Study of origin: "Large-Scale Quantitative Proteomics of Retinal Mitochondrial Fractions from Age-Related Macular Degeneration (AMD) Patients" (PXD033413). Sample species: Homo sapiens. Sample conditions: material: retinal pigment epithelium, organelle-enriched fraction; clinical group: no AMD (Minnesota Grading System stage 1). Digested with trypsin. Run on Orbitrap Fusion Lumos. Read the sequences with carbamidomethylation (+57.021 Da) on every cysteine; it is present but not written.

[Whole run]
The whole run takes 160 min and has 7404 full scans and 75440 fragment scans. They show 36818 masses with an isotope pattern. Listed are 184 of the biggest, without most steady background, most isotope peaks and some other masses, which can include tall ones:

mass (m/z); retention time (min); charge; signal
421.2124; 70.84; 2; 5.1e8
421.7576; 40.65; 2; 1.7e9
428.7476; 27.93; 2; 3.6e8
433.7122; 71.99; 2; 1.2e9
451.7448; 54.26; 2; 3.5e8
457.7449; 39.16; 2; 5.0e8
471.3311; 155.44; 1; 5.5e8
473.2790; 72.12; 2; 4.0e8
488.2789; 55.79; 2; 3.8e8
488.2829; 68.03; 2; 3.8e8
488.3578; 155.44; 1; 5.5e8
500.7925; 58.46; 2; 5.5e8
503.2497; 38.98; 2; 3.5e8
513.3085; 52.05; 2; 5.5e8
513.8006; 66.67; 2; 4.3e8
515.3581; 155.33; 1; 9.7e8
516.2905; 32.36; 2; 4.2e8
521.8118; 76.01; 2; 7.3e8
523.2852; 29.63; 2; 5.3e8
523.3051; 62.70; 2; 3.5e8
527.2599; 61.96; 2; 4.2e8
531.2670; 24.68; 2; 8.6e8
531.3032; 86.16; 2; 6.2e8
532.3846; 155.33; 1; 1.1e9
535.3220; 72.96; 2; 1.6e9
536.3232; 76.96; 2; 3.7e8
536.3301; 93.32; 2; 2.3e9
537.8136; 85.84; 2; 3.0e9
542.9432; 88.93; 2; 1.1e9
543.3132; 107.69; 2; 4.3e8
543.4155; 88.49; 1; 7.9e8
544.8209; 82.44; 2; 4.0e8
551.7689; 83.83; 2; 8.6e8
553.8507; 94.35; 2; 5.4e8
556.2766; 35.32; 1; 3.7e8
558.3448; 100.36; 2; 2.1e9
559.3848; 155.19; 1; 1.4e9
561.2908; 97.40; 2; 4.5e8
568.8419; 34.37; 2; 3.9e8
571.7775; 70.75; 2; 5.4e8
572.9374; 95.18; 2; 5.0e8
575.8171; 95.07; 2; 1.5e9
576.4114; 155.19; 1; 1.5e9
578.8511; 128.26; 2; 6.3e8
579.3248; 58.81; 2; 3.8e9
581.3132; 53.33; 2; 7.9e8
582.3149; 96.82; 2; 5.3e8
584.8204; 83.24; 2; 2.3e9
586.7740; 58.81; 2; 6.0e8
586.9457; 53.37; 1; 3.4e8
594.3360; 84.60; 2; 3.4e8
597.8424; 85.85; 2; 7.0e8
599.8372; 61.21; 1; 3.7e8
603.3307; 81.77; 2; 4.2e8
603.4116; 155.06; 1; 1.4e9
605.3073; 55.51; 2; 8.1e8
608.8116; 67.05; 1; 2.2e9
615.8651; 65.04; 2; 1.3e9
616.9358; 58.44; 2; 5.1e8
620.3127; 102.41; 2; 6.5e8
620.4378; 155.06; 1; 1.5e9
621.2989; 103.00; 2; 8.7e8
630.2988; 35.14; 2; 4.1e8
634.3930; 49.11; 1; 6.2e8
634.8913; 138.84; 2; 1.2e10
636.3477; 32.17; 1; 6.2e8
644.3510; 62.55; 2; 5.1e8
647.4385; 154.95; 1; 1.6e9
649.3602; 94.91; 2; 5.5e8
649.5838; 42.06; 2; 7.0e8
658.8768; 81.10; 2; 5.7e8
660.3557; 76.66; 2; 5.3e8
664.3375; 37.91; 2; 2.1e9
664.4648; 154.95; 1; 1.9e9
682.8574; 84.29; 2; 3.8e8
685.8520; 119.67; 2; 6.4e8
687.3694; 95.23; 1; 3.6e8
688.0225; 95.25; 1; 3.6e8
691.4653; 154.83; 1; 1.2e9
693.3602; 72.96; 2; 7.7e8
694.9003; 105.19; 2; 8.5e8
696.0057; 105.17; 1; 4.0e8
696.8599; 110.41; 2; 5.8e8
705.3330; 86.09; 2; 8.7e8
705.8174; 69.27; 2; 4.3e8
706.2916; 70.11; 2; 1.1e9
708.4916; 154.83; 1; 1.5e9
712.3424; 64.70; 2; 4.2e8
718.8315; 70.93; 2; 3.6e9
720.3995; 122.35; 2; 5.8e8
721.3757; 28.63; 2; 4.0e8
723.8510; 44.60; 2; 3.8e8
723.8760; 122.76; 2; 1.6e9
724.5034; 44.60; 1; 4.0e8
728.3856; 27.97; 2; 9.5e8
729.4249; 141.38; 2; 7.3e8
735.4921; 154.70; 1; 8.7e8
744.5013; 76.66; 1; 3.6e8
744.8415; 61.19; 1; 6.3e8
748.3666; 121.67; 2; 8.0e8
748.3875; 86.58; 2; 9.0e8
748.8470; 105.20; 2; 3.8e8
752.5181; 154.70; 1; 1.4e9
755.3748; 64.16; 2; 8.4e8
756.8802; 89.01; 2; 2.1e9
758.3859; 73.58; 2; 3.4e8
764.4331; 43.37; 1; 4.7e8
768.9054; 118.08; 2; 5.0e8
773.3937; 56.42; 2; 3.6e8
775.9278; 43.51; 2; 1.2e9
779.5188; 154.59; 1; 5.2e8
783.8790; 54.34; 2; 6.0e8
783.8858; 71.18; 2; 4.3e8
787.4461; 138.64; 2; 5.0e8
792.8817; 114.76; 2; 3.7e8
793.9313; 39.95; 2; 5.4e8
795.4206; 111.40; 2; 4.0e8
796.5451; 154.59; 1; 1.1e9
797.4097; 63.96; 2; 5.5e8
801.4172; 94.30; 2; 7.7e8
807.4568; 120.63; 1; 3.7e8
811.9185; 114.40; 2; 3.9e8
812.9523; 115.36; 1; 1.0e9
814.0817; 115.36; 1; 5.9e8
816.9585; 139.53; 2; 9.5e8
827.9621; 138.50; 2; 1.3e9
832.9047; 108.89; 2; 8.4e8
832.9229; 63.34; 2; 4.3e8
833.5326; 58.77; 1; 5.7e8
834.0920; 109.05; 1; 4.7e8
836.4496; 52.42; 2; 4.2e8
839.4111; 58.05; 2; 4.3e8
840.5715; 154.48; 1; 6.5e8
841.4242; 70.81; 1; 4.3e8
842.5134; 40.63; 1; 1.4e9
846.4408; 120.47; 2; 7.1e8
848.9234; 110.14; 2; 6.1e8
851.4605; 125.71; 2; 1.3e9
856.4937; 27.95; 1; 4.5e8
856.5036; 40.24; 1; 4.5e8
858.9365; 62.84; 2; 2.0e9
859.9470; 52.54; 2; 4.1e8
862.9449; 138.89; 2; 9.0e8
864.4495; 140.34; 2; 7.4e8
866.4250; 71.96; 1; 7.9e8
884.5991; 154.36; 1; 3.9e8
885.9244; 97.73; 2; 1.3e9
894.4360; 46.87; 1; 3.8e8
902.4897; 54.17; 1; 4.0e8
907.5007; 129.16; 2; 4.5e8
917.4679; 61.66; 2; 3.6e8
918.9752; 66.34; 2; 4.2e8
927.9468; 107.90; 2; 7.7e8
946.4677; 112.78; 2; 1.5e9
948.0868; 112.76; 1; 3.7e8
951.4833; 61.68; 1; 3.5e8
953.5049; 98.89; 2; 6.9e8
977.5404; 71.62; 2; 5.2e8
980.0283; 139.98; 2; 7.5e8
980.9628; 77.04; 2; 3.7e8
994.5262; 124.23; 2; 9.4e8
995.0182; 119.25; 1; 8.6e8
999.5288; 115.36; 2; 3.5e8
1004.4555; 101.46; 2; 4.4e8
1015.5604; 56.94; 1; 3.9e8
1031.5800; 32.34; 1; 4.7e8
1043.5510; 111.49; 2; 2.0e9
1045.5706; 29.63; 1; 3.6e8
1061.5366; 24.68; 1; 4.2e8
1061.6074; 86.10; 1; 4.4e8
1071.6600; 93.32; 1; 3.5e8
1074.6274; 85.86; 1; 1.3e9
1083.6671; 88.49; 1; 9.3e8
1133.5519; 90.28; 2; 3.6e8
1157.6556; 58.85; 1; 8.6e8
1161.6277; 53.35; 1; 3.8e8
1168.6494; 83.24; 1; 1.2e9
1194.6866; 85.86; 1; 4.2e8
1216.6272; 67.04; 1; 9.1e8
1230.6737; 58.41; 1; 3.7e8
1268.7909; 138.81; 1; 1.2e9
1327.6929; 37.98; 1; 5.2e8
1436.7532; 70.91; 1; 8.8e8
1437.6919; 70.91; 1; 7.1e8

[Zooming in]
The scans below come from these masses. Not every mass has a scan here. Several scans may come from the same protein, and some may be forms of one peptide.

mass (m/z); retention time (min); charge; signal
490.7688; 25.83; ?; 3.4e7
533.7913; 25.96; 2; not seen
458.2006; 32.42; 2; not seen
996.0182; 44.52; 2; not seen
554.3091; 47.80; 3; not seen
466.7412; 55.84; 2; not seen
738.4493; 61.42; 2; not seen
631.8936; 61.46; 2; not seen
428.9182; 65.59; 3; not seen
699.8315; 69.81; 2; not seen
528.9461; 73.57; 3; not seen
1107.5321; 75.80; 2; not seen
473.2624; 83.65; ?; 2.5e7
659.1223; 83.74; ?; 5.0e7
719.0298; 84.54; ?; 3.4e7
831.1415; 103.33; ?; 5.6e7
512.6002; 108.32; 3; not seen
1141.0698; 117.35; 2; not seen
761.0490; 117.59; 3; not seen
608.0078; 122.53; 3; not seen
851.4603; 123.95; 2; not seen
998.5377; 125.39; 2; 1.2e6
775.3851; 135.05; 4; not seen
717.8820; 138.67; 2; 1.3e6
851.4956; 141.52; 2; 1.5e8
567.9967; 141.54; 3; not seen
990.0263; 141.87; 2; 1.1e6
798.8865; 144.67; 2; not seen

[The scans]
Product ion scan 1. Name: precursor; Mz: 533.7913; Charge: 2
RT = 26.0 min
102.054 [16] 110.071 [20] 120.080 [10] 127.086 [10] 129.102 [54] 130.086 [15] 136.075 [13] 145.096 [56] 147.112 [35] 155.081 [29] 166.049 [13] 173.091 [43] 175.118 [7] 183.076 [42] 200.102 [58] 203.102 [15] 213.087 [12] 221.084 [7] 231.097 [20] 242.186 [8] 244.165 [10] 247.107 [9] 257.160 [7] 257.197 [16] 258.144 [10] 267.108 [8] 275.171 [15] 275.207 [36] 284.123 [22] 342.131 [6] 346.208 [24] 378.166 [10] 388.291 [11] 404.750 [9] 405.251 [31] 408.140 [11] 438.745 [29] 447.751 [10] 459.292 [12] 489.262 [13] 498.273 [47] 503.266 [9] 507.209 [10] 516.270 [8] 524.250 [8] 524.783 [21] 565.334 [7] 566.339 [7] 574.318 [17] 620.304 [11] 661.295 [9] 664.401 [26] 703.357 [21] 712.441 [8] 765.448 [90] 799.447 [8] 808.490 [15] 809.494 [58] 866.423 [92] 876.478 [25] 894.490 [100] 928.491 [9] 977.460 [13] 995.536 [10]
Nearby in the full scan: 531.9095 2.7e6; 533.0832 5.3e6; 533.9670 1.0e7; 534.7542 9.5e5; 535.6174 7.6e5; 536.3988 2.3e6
Rank 1: ATETEFIKK, 0.99
Protein: Testis-expressed protein 2 (TEX2, Q8IWB9)
Peak annotations:
E immonium 102.054
F immonium 120.080
y1-H2O 129.102
y1-NH3 130.086
a2 145.096
y1 147.112
b2-H2O 155.081
b2 173.091
int TE-CO 203.102
int TE-H2O 213.087
int TE 231.097
int IK 242.186
y2-H2O 257.197
y2 275.207
b3-H2O 284.123
int TEF 378.166
y3 388.291
y7-H2O++ 438.745
y7++ 447.751
y8++ 498.273
int ETEF 507.209
precursor-H2O++ 524.783
y5 664.401
y6 765.448
y7-H2O 876.478
y7 894.490
y8 995.536
Likely also present: AQYEDIAQK (2+, m/z 533.26): b2 200.102, y2 275.171, y3 346.208, y4 459.292, y5 574.318, y6 703.357, y7 866.423

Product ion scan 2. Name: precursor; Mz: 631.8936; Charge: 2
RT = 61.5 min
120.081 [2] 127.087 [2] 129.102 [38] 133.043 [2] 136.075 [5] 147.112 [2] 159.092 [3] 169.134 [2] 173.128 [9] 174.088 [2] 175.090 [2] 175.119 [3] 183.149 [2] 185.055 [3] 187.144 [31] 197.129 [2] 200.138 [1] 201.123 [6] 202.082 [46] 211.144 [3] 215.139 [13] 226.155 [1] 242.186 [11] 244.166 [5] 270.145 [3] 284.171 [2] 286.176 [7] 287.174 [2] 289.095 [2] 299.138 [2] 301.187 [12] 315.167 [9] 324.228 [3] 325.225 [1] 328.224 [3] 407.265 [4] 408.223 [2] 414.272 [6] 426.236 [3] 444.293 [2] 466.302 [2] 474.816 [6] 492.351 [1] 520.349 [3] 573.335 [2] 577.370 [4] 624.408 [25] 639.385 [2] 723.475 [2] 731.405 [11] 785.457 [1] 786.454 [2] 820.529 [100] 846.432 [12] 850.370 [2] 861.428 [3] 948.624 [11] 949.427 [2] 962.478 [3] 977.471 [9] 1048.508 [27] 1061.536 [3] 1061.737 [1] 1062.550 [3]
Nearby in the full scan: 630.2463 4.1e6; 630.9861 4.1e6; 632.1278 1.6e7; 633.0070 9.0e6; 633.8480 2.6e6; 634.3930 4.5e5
Rank 1: SNLKPVPLIGPK, 0.99
Protein: Saccharopine dehydrogenase-like oxidoreductase (SCCPDH, Q8NBX0)
Peak annotations:
y1-H2O 129.102
y1 147.112
int PV-CO 169.134
a2 174.088
int PL-CO 183.149
b2-NH3 185.055
int PV 197.129
b2 202.082
int PL 211.144
y2-H2O 226.155
int LK 242.186
y2 244.166
a3 287.174
y3 301.187
b3 315.167
int PLI 324.228
int KPV 325.225
int PVPL 407.265
y4 414.272
b4-NH3 426.236
y9-NH3++ 466.302
y9++ 474.816
int PVPLI 520.349
int PVPLIG 577.370
y6 624.408
b6 639.385
y7 723.475
y8 820.529
y9 948.624

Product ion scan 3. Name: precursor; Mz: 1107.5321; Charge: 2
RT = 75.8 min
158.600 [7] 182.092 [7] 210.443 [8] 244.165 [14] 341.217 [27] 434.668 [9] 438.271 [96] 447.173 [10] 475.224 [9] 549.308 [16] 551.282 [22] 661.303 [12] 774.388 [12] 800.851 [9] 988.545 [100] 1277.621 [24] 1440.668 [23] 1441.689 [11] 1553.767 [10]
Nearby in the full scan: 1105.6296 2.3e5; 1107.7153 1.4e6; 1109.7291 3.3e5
Rank 1: TLTETDLYCEPPEVQPPPK, 0.90
Protein: Plexin-B2 (PLXNB2, O15031)
Peak annotations:
y2 244.165
y3 341.217
y4 438.271
int TETD 447.173
y5-NH3 549.308
int PPEVQ 551.282
b6 661.303
b7 774.388
y9 988.545
y11 1277.621
y13 1553.767

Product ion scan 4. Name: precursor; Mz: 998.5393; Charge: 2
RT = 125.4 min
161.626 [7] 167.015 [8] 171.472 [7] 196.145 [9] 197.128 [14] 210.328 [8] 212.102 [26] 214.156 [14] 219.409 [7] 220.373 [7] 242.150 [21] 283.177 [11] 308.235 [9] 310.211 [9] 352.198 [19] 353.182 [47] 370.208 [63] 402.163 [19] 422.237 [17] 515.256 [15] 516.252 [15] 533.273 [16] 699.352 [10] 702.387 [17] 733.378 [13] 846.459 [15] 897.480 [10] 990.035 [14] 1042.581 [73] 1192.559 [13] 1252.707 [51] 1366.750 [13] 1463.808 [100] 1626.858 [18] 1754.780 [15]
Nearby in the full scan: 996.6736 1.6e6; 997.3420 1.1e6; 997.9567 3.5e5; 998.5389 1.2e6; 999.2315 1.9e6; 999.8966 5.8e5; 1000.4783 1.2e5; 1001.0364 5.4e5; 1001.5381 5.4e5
Rank 1: QLQYPNPLPVLSGAELEK, 0.90
Protein: Vam6/Vps39-like protein (VPS39, Q96JC1)
Peak annotations:
int PV 197.128
int PN 212.102
a2 214.156
b2 242.150
int LPV 310.211
b3-H2O 352.198
b3-NH3 353.182
b3 370.208
int PNPL 422.237
b4-H2O 515.256
b4-NH3 516.252
b4 533.273
y7 733.378
y8 846.459
precursor-NH3++ 990.035
y10 1042.581
y12 1252.707
y13 1366.750
y14 1463.808
y15 1626.858

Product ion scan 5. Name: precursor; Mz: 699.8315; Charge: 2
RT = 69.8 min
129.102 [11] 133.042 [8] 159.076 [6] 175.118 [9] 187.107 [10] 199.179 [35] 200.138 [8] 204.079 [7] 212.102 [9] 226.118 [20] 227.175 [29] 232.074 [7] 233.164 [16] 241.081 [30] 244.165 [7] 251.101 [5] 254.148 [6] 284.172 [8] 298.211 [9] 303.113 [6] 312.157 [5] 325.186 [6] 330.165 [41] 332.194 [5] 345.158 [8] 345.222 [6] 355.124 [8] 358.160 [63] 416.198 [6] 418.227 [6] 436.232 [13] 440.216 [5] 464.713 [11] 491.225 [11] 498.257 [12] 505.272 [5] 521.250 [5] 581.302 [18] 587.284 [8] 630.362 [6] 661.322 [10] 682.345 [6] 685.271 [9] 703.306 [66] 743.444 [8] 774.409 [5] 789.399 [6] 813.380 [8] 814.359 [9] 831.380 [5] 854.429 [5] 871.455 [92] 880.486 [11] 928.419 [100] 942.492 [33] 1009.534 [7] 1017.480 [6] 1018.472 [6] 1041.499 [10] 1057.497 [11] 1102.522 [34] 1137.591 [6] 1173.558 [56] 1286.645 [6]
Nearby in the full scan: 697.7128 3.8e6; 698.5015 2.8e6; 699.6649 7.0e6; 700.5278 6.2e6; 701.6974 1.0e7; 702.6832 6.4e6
Rank 1: [Acetyl]-TDVLPQPDCSPK, 0.99
Protein: Isoform 3 of Active breakpoint cluster region-related protein (ABR, Q12979-3)
Peak annotations:
y1-H2O 129.102
C(cam) immonium 133.042
b2-H2O 241.081
y2 244.165
a3 330.165
b3 358.160
y8++ 464.713
y4 491.225
y9++ 521.250
y6 703.306
y8 928.419
y9 1041.499
Likely also present: ILACAPLYHWR (2+, m/z 700.37): y1 175.118, b2 227.175, b3 298.211, y3 498.257, y4 661.322, y6 871.455, y7 942.492, y8 1102.522, y9 1173.558, y10 1286.645

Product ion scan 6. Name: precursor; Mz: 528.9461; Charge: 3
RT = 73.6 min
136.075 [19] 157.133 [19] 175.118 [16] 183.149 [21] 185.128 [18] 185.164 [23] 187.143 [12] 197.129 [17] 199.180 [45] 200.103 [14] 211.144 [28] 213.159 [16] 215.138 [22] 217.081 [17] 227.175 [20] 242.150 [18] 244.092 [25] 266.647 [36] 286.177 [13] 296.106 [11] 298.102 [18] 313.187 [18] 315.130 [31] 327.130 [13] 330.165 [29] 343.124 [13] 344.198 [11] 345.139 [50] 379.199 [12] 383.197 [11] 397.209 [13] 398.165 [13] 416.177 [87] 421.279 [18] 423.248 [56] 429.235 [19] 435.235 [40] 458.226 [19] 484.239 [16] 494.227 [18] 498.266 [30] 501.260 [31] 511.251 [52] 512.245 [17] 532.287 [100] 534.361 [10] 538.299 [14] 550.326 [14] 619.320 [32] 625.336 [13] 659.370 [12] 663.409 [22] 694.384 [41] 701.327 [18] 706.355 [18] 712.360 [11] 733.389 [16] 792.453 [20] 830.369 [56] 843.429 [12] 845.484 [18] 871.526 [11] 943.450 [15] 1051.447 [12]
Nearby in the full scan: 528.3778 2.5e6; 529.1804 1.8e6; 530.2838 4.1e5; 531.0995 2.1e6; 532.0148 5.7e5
Rank 1: IPPIIEESSSPPYR, 0.99
Protein: Connector enhancer of kinase suppressor of ras 3 (CNKSR3, Q6P9H4)
Peak annotations:
Y immonium 136.075
y1 175.118
a2 183.149
b2 211.144
y4++ 266.647
b4 421.279
y3 435.235
y4 532.287
b5 534.361
int PPIIE 550.326
y5 619.320
b6 663.409
y6 706.355
b7 792.453

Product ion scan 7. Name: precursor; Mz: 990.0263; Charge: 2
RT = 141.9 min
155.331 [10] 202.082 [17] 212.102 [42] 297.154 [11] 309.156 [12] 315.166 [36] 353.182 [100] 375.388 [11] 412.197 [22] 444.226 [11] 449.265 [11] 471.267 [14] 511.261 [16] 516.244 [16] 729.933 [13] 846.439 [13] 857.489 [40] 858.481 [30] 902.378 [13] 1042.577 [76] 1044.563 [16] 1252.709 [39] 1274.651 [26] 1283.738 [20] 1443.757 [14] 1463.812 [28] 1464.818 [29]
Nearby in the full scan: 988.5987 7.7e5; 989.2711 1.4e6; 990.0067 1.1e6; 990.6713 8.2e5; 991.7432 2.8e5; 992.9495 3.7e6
Compared with scan 4, the neutral mass is about 17.03 Da lighter. Shared peaks include that scan's y10, y12 and y14. Shifted by that mass: scan 4's b3 to 353.182, b4 to 516.244.
Rank 1: [Gln->pyro-Glu]-QLQYPNPLPVLSGAELEK, 0.60
Protein: Vam6/Vps39-like protein (VPS39, Q96JC1), if the peptide is right
Peak annotations:
int PNP 309.156
b3 353.182
b4 516.244
y10 1042.577
y12 1252.709
b14-H2O 1443.757
y14 1463.812
y14 M+1 1464.818

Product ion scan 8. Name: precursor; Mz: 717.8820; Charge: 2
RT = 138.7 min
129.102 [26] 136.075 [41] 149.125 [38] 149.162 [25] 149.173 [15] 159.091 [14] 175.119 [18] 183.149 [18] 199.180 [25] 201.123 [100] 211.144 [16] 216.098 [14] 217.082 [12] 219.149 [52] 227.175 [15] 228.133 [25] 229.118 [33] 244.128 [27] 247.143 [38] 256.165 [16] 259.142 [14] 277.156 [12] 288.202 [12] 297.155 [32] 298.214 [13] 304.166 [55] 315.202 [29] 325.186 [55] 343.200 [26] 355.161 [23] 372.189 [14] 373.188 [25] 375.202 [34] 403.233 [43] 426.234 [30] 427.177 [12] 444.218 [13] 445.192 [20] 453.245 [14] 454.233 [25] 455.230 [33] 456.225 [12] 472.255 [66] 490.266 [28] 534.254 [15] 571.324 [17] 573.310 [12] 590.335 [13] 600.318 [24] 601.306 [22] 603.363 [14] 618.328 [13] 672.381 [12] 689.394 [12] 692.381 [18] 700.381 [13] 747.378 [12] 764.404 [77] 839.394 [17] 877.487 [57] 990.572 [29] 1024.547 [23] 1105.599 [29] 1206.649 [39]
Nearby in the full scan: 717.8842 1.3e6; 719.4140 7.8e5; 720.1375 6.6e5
Rank 1: DITDLINNTFIR, 0.99
Protein: Sortilin (SORT1, Q99523)
Peak annotations:
y1 175.119
a2 201.123
b2 229.118
y2 288.202
b4-H2O 427.177
b4 445.192
y6-NH3 747.378
y6 764.404
y7 877.487
y8 990.572
y9 1105.599
y10 1206.649

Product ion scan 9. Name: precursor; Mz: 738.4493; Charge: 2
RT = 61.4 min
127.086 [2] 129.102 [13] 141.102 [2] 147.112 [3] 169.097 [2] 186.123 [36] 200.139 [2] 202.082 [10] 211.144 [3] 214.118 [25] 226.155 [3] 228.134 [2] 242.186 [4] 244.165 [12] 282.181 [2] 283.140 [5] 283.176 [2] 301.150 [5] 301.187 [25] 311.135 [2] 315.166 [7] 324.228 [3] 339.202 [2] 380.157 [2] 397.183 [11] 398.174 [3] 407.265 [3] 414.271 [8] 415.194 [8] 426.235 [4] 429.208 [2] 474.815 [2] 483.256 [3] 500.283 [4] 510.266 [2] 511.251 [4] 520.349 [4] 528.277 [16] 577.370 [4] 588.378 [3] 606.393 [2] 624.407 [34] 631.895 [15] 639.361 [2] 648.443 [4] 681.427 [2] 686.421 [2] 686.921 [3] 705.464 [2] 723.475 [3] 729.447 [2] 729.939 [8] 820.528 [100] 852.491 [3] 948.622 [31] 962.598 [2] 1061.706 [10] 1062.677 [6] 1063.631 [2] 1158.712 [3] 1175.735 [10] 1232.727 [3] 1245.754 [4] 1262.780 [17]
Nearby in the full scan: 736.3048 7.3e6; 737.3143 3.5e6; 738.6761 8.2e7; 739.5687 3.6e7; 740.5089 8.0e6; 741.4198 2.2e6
Against scan 2, the neutral mass is about 213.11 Da heavier. Shared peaks include scan 2's y2, y3, y4, y6, y7, y8, y9 and y9++. Shifted by that mass: scan 2's b2 to 415.194 (b4 here), b3 to 528.277 (b5 here), b6 to 852.491 (b8 here).
Rank 1: NVSNLKPVPLIGPK, 0.99
Protein: Saccharopine dehydrogenase-like oxidoreductase (SCCPDH, Q8NBX0)
Peak annotations:
y1-H2O 129.102
y1 147.112
a2 186.123
int NL-CO 200.139
int SN 202.082
int PL 211.144
b2 214.118
y2-H2O 226.155
int NL 228.134
int LK 242.186
y2 244.165
b3-H2O 283.140
y3-H2O 283.176
b3 301.150
y3 301.187
int SNL 315.166
int PLI 324.228
b4-H2O 397.183
int PVPL 407.265
y4 414.271
b4 415.194
y9++ 474.815
a5 500.283
b5-H2O 510.266
b5-NH3 511.251
int PVPLI 520.349
b5 528.277
int PVPLIG 577.370
y11++ 588.378
y6 624.407
y12++ 631.895
y13++ 681.427
y7 723.475
precursor-H2O++ 729.447
precursor-NH3++ 729.939
y8 820.528
b8 852.491
y9 948.622
y10 1061.706
b12 1232.727
y12-NH3 1245.754
y12 1262.780

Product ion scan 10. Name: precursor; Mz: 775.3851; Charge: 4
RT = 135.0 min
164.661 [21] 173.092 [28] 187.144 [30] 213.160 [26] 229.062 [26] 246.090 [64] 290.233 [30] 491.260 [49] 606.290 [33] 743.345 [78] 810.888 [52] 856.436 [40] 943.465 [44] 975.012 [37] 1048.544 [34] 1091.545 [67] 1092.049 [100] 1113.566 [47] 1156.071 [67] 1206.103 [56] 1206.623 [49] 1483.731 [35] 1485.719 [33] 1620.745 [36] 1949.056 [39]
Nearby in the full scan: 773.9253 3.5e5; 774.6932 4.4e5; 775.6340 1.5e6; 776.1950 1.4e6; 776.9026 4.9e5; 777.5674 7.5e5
Rank 1: MNGTLTAVESFLTIHSGPEGLSIHDGTWK, 0.90
Protein: Saccharopine dehydrogenase-like oxidoreductase (SCCPDH, Q8NBX0)
Peak annotations:
int TA 173.092
b2-NH3 229.062
b2 246.090
y4 491.260
y5 606.290
y6 743.345
y15++ 810.888
y7 856.436
y8 943.465
y20++ 1091.545
y20++ M+1 1092.049
y10 1113.566
y21++ 1156.071
y14 1483.731
y15 1620.745

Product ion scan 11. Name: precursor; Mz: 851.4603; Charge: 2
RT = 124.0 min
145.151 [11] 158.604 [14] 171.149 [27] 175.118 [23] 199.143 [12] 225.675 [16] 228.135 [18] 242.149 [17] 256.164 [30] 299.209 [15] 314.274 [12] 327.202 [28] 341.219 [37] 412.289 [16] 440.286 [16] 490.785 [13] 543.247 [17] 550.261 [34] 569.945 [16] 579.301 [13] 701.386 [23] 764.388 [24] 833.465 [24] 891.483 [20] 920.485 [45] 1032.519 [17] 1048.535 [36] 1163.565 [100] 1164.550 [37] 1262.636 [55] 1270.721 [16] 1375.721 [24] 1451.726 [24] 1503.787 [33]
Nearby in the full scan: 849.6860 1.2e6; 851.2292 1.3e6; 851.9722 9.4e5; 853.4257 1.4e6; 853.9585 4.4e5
Rank 1: VVGALVDQGVFEELAR, 0.99
Protein: TBC1 domain family member 9 (TBC1D9, Q6ZT07)
Peak annotations:
a2 171.149
y1 175.118
b2 199.143
int VGA 228.135
int GAL 242.149
b3 256.164
a4 299.209
b4 327.202
int VGAL 341.219
a5 412.289
b5 440.286
y6 764.388
y8 920.485
y9 1048.535
y10 1163.565
y11 1262.636
y12 1375.721
y14 1503.787

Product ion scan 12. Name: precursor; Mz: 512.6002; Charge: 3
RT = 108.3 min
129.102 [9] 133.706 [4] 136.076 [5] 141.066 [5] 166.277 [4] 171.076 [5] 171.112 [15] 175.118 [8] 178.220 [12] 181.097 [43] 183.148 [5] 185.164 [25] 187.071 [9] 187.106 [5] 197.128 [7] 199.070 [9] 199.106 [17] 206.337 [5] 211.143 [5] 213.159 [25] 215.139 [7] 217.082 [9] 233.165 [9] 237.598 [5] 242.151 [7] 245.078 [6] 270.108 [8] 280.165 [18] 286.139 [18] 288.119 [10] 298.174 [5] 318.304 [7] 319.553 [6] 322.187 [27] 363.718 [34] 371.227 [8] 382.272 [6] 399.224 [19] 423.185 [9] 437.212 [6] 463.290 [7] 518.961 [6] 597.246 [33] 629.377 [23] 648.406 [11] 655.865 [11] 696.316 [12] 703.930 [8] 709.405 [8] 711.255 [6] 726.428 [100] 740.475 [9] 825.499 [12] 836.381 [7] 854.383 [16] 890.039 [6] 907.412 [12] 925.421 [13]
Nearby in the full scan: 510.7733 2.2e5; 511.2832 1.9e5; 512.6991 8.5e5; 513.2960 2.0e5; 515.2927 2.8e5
Rank 1: ADVIVLAGTVCDFR, 0.99
Protein: 2-hydroxyacyl-CoA lyase 2 (ILVBL, A1L0T0)
Peak annotations:
y1 175.118
b2 187.071
int LAG 242.151
b3 286.139
y2 322.187
a4 371.227
b4 399.224
y3 437.212
y4 597.246
y5 696.316
y7-H2O 836.381
y7 854.383
y8-H2O 907.412
y8 925.421

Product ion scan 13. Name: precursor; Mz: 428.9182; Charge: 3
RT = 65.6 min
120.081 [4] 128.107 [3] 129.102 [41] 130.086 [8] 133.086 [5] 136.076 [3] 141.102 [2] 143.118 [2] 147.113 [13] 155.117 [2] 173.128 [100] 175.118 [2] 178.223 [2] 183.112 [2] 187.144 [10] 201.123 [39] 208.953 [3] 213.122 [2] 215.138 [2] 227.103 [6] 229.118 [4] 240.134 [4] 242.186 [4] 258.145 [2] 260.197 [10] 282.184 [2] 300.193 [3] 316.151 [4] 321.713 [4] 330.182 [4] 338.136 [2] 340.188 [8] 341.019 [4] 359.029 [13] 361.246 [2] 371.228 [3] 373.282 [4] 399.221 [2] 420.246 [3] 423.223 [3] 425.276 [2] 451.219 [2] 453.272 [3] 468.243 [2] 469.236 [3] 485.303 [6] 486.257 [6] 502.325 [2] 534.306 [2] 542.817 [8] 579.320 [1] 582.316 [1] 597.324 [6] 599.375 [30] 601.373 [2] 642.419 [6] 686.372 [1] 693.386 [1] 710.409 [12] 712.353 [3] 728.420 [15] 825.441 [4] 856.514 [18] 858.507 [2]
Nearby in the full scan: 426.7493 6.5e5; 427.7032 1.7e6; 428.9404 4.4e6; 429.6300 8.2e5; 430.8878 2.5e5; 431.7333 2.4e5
Rank 1: SLDIKEPEILK, 0.99
Protein: Testis-expressed protein 2 (TEX2, Q8IWB9)
Peak annotations:
y1-H2O 129.102
y1-NH3 130.086
y1 147.113
a2 173.128
b2-H2O 183.112
y3++ 187.144
b2 201.123
int EP 227.103
int LD 229.118
int KE-H2O 240.134
y2-H2O 242.186
int KE 258.145
y2 260.197
y5++ 300.193
b3 316.151
int PEI 340.188
int IKE 371.228
y3 373.282
y7-NH3++ 420.246
int PEIL 453.272
y8++ 485.303
int DIKE 486.257
y4 502.325
y9-NH3++ 534.306
y9++ 542.817
y5 599.375
b6 686.372
y6-H2O 710.409
y6 728.420
y7 856.514

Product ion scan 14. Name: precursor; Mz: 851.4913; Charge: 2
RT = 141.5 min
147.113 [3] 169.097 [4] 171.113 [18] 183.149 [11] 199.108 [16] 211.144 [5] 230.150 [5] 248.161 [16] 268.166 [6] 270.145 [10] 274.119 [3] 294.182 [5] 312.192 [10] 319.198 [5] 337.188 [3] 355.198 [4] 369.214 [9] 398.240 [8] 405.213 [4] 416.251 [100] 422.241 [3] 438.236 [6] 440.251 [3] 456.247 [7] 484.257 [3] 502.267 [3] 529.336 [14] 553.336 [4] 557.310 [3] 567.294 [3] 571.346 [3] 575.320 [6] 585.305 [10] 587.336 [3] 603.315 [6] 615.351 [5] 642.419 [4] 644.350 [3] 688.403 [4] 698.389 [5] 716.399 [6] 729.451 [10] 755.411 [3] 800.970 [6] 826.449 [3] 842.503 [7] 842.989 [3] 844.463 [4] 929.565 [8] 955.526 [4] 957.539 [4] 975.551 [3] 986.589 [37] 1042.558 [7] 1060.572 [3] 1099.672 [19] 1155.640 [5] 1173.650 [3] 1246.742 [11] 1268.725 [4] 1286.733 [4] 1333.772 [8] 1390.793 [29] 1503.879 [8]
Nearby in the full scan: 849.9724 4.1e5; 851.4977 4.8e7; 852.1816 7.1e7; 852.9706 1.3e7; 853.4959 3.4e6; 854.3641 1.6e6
Rank 1: TPIGSFLGSLSLLPATK, 0.99
Protein: Acetyl-CoA acetyltransferase, mitochondrial (ACAT1, P24752)
Peak annotations:
y1 147.113
int PA 169.097
a2 171.113
int PI-CO 183.149
b2 199.108
int PI 211.144
y2-H2O 230.150
y2 248.161
int PIG 268.166
int PAT 270.145
b3-H2O 294.182
b3 312.192
y3 319.198
int PIGS 355.198
b4 369.214
y4-H2O 398.240
int IGSF 405.213
y4 416.251
b5-H2O 438.236
b5 456.247
int PIGSF 502.267
y5 529.336
a6 575.320
b6-H2O 585.305
b6 603.315
int PIGSFL 615.351
y6 642.419
a7 688.403
b7-H2O 698.389
b7 716.399
y7 729.451
b8-H2O 755.411
y16++ 800.970
y9 929.565
b10-H2O 955.526
y10 986.589
b11-H2O 1042.558
b11 1060.572
y11 1099.672
b12-H2O 1155.640
b12 1173.650
y12 1246.742
b13-H2O 1268.725
b13 1286.733
y13 1333.772
y14 1390.793
y15 1503.879

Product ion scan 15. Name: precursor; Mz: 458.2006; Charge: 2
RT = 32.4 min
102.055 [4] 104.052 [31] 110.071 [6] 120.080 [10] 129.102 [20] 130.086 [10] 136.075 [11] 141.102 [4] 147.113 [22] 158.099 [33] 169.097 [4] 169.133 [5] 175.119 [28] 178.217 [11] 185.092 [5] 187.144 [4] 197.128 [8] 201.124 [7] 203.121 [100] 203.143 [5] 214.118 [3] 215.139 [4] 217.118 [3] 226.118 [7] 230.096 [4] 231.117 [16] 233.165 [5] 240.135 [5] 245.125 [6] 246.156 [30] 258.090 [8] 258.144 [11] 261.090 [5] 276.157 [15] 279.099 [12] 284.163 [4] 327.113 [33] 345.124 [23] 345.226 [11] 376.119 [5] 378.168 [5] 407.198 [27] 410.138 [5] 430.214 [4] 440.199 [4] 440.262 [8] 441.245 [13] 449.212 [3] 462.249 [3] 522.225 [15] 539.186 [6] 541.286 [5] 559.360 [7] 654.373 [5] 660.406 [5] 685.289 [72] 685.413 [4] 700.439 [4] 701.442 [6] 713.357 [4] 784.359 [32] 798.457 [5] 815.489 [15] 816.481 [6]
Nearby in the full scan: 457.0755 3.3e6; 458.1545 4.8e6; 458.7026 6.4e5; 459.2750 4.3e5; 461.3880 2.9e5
Rank 1: MVYDMEK, 0.99
Protein: Nicastrin (NCSTN, Q92542)
Peak annotations:
E immonium 102.055
M immonium 104.052
y1-H2O 129.102
y1-NH3 130.086
Y immonium 136.075
y1 147.113
a2 203.121
b2 231.117
y2-H2O 258.144
int ME 261.090
y2 276.157
int YD 279.099
int DME 376.119
int VYD 378.168
y3 407.198
int YDM 410.138
y4 522.225
int YDME 539.186
y5 685.289
y6 784.359

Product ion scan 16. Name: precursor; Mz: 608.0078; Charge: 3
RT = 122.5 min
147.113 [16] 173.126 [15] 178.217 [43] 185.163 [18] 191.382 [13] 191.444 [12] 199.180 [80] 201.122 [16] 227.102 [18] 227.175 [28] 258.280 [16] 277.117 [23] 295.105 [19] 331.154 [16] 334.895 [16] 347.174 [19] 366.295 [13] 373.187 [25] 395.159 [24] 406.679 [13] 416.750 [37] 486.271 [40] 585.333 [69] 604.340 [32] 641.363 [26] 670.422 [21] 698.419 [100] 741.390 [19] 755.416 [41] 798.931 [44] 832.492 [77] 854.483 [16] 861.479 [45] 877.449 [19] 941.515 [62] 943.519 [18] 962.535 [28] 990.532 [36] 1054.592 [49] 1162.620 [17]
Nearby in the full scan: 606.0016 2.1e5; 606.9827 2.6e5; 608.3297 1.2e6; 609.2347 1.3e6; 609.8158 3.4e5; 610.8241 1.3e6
Rank 1: RLSEVIYEPFQLLSK, 0.90
Protein: Testis-expressed protein 2 (TEX2, Q8IWB9)
Peak annotations:
y1 147.113
int PFQ 373.187
y7++ 416.750
b4 486.271
b5 585.333
a6 670.422
b6 698.419
y7 832.492
b7 861.479
y8-H2O 943.519
a8 962.535
b8 990.532

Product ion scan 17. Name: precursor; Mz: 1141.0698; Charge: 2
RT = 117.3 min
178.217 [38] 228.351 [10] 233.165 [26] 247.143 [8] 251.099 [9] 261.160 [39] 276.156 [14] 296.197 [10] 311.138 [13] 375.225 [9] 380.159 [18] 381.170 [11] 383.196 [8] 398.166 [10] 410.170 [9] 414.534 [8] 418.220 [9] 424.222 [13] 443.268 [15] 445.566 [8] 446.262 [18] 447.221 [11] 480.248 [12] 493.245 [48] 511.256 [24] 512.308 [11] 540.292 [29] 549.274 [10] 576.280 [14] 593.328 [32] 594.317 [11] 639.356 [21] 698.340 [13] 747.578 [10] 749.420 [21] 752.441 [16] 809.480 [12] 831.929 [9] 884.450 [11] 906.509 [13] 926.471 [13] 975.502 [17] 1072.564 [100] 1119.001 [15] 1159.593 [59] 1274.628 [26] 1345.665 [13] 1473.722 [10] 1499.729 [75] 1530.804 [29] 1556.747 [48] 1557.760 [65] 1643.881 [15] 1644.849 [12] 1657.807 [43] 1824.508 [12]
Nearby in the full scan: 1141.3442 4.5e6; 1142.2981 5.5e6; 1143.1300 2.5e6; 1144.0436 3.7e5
Rank 1: IFYSITGPGADSPPEGVFAVEK, 0.99
Protein: Cadherin-3 (CDH3, P22223)
Peak annotations:
a2 233.165
int VF 247.143
b2 261.160
y2 276.156
int FY 311.138
y3 375.225
int PEGV 383.196
b3 424.222
y4 446.262
int FAVE 447.221
int PPEGV 480.248
b4-H2O 493.245
b4 511.256
y5 593.328
y7 749.420
y10 1072.564
y11 1159.593
y12 1274.628
y13 1345.665
y15 1499.729
y16 1556.747
y16 M+1 1557.760
y17 1657.807
Likely also present: VVGFHVLGPNAGEVTQGFAAALK (2+, m/z 1141.62): b5 540.292, b7 752.441, y9 906.509, y17 1643.881

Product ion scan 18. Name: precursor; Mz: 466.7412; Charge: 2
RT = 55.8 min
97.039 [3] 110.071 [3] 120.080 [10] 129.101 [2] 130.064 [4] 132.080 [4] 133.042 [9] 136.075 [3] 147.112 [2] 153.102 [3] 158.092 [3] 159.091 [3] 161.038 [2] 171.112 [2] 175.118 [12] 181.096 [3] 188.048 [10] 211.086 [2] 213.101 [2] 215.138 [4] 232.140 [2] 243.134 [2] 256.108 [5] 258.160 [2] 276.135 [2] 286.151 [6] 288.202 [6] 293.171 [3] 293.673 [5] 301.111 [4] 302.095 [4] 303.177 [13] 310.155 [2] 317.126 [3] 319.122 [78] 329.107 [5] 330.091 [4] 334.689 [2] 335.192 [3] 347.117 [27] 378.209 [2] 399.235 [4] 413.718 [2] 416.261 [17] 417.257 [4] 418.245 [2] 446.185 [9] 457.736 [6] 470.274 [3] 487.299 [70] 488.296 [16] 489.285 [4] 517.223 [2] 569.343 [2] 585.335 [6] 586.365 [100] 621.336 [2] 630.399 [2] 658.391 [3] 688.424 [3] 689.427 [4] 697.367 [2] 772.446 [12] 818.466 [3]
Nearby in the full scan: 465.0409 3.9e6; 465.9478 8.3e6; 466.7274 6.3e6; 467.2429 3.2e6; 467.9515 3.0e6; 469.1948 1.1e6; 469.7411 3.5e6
Rank 1: CWVALGAR, 0.99
Protein: Mannosyl-oligosaccharide glucosidase (MOGS, Q13724)
Peak annotations:
a1 133.042
y1-NH3 158.092
W immonium 159.091
int VA 171.112
y1 175.118
y3-NH3 286.151
y3 303.177
a2 319.122
b2-H2O 329.107
b2 347.117
y7-NH3++ 378.209
y4-NH3 399.235
y4 416.261
b3 446.185
precursor-H2O++ 457.736
y5-NH3 470.274
y5 487.299
b4 517.223
y6-NH3 569.343
y6 586.365
y7 772.446

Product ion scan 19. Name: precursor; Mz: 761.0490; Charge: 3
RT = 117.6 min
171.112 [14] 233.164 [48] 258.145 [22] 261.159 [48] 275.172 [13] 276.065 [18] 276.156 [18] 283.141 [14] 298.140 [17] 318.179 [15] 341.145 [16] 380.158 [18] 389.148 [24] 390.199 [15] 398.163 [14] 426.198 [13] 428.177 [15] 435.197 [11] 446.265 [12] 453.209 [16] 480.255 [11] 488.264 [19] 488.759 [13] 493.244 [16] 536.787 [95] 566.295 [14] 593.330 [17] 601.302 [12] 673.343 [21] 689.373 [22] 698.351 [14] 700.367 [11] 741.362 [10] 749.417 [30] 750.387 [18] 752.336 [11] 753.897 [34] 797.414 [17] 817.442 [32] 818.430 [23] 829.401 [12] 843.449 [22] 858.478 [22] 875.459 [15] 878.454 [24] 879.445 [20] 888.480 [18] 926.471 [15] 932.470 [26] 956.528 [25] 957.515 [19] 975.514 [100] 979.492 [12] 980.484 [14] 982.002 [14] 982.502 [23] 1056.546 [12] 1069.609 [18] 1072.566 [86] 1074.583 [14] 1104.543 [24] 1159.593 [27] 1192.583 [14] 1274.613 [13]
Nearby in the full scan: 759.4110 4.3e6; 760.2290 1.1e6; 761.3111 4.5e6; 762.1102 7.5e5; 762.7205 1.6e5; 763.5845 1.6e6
Same neutral mass as scan 17, at another charge and at about the same time. Shared peaks include scan 17's b2, y2, y4, y5, y7, y10, y11 and y12.
Rank 1: IFYSITGPGADSPPEGVFAVEK, 0.99
Protein: Cadherin-3 (CDH3, P22223)
Peak annotations:
int AV 171.112
a2 233.164
y2-H2O 258.145
b2 261.159
y2 276.156
int GPGA 283.141
int VFA 318.179
int PGAD 341.145
int PGADS 428.177
y4 446.265
y9++ 488.264
b4-H2O 493.244
y10++ 536.787
y5 593.330
y13++ 673.343
y15-H2O++ 741.362
y7 749.417
y15++ 750.387
y17++ 829.401
y8 878.454
b8 879.445
y9-H2O 957.515
y9 975.514
y10 1072.566
b11-H2O 1104.543
y11 1159.593
y12 1274.613

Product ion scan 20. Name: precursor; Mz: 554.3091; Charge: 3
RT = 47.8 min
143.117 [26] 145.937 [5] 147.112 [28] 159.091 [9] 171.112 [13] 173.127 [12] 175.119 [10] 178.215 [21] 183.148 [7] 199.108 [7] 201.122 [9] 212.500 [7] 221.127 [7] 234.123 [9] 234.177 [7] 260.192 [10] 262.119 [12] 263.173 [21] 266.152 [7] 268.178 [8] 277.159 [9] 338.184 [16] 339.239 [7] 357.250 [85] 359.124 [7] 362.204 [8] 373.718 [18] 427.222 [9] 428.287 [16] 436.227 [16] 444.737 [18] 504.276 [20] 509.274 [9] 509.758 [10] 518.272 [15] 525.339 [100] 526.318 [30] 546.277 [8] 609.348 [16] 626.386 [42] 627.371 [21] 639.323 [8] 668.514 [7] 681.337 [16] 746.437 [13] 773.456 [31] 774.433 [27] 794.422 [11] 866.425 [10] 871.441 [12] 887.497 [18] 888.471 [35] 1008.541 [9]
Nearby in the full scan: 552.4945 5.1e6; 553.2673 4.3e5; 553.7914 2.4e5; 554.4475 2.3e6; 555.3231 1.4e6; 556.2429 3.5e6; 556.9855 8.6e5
Rank 1: KRPTGSFNFTPAPLK, 0.99
Protein: Connector enhancer of kinase suppressor of ras 3 (CNKSR3, Q6P9H4) (or a close relative)
Peak annotations:
y1 147.112
int PT-CO 171.112
int PT 199.108
int FN-CO 234.123
int FN 262.119
y5++ 263.173
b2-NH3 268.178
y3-H2O 339.239
y3 357.250
y4 428.287
b8-NH3++ 436.227
b8++ 444.737
b9-NH3++ 509.758
b9++ 518.272
y5 525.339
b6-H2O 609.348
y6 626.386
y7 773.456
b8-NH3 871.441
y8 887.497
b8 888.471

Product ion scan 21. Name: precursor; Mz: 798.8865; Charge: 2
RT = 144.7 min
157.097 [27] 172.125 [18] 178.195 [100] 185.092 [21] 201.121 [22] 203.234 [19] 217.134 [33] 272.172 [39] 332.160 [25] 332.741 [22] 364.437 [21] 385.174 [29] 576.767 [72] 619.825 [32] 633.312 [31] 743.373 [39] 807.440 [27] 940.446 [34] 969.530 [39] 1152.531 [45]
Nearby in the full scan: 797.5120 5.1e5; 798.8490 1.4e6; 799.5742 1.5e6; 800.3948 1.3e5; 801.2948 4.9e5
Rank 1: unassigned

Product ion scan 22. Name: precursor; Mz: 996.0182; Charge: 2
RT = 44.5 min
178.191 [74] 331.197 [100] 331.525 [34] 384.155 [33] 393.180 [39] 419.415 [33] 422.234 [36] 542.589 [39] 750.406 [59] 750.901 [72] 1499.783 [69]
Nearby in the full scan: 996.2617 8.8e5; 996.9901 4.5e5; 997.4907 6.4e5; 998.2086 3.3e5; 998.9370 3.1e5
Rank 1: TYQVPPVQPASPGSHNALK, 0.60
Protein: WD repeat-containing protein 7 (WDR7, Q9Y4E6), if the peptide is right
Peak annotations:
b3 393.180
y15++ 750.406
y15++ M+1 750.901
y15 1499.783

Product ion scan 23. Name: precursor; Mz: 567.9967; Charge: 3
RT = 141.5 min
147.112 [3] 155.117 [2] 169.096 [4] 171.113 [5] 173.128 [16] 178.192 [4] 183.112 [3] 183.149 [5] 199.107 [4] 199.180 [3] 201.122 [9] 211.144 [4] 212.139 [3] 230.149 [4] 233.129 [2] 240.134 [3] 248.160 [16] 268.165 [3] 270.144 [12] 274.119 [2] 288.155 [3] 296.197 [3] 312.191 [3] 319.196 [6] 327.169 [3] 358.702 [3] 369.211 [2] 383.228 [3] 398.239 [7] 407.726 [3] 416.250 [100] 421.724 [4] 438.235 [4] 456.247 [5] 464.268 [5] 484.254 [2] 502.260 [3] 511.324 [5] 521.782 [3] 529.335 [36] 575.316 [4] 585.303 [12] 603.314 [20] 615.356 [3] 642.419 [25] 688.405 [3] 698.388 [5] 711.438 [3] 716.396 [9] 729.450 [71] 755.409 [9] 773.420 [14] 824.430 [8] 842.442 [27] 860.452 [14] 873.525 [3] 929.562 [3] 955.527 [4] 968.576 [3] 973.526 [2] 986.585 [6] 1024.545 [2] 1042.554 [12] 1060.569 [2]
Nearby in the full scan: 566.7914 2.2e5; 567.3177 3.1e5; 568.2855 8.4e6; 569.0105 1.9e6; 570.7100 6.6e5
The same neutral mass as scan 14, in a different charge state and at about the same time. Recurring here: that scan's y2, y3, y4, y5, y6, y7, y9 and y10.
Rank 1: TPIGSFLGSLSLLPATK, 0.99
Protein: Acetyl-CoA acetyltransferase, mitochondrial (ACAT1, P24752)
Peak annotations:
y1 147.112
int PA 169.096
a2 171.113
int SL-CO 173.128
int SL-H2O 183.112
int PI-CO 183.149
b2 199.107
int SL 201.122
int PI 211.144
y2-H2O 230.149
y2 248.160
int PIG 268.165
int PAT 270.144
int SLS 288.155
b3 312.191
y3 319.196
b4 369.211
int LPAT 383.228
y4-H2O 398.239
y4 416.250
b5-H2O 438.235
b5 456.247
y14+++ 464.268
y5-H2O 511.324
y5 529.335
a6 575.316
b6-H2O 585.303
b6 603.314
y12-NH3++ 615.356
y6 642.419
a7 688.405
b7-H2O 698.388
y7-H2O 711.438
b7 716.396
y7 729.450
b8-H2O 755.409
b8 773.420
b9-H2O 842.442
b9 860.452
y9 929.562
b10-H2O 955.527
y10-H2O 968.576
b10 973.526
y10 986.585
b11-H2O 1042.554
b11 1060.569

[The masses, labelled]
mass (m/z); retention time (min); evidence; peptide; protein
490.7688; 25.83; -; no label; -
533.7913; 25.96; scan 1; ATETEFIKK; TEX2
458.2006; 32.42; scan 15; MVYDMEK; NCSTN
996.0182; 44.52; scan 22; TYQVPPVQPASPGSHNALK (uncertain); WDR7, if the peptide is right
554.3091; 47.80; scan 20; KRPTGSFNFTPAPLK; CNKSR3 (or a close relative)
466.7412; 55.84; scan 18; CWVALGAR; MOGS
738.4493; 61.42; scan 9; NVSNLKPVPLIGPK; SCCPDH
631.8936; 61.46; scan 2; SNLKPVPLIGPK; SCCPDH
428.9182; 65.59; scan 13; SLDIKEPEILK; TEX2
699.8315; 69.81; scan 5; [Acetyl]-TDVLPQPDCSPK; ABR
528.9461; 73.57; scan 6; IPPIIEESSSPPYR; CNKSR3
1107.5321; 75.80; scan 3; TLTETDLYCEPPEVQPPPK; PLXNB2
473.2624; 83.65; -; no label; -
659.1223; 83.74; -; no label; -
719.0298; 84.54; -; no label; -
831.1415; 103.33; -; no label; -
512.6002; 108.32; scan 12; ADVIVLAGTVCDFR; ILVBL
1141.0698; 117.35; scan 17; IFYSITGPGADSPPEGVFAVEK; CDH3
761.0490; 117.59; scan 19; IFYSITGPGADSPPEGVFAVEK; CDH3
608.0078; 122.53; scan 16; RLSEVIYEPFQLLSK; TEX2
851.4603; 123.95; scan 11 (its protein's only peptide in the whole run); VVGALVDQGVFEELAR; TBC1D9 (rests on one peptide)
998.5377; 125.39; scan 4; QLQYPNPLPVLSGAELEK; VPS39
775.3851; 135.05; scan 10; MNGTLTAVESFLTIHSGPEGLSIHDGTWK; SCCPDH
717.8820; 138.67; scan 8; DITDLINNTFIR; SORT1
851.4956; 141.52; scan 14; TPIGSFLGSLSLLPATK; ACAT1
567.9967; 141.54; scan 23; TPIGSFLGSLSLLPATK; ACAT1
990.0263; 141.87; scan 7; [Gln->pyro-Glu]-QLQYPNPLPVLSGAELEK (uncertain); VPS39, if the peptide is right
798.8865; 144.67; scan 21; no label; -

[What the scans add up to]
- Scans 1, 13 and 16: 3 peptides of Testis-expressed protein 2 (TEX2, Q8IWB9). These scans cover residues 293-307, 538-548 and 1003-1011 of its 1127 residues.
- Scans 2, 9 and 10: 3 peptides of Saccharopine dehydrogenase-like oxidoreductase (SCCPDH, Q8NBX0). These scans cover residues 170-198 and 215-228 of its 429 residues.
- Scans 6 and 20: 2 peptides of Connector enhancer of kinase suppressor of ras 3 (CNKSR3, Q6P9H4). These scans cover residues 291-305 and 470-483 of its 555 residues. 1 of the peptides could also come from a close relative.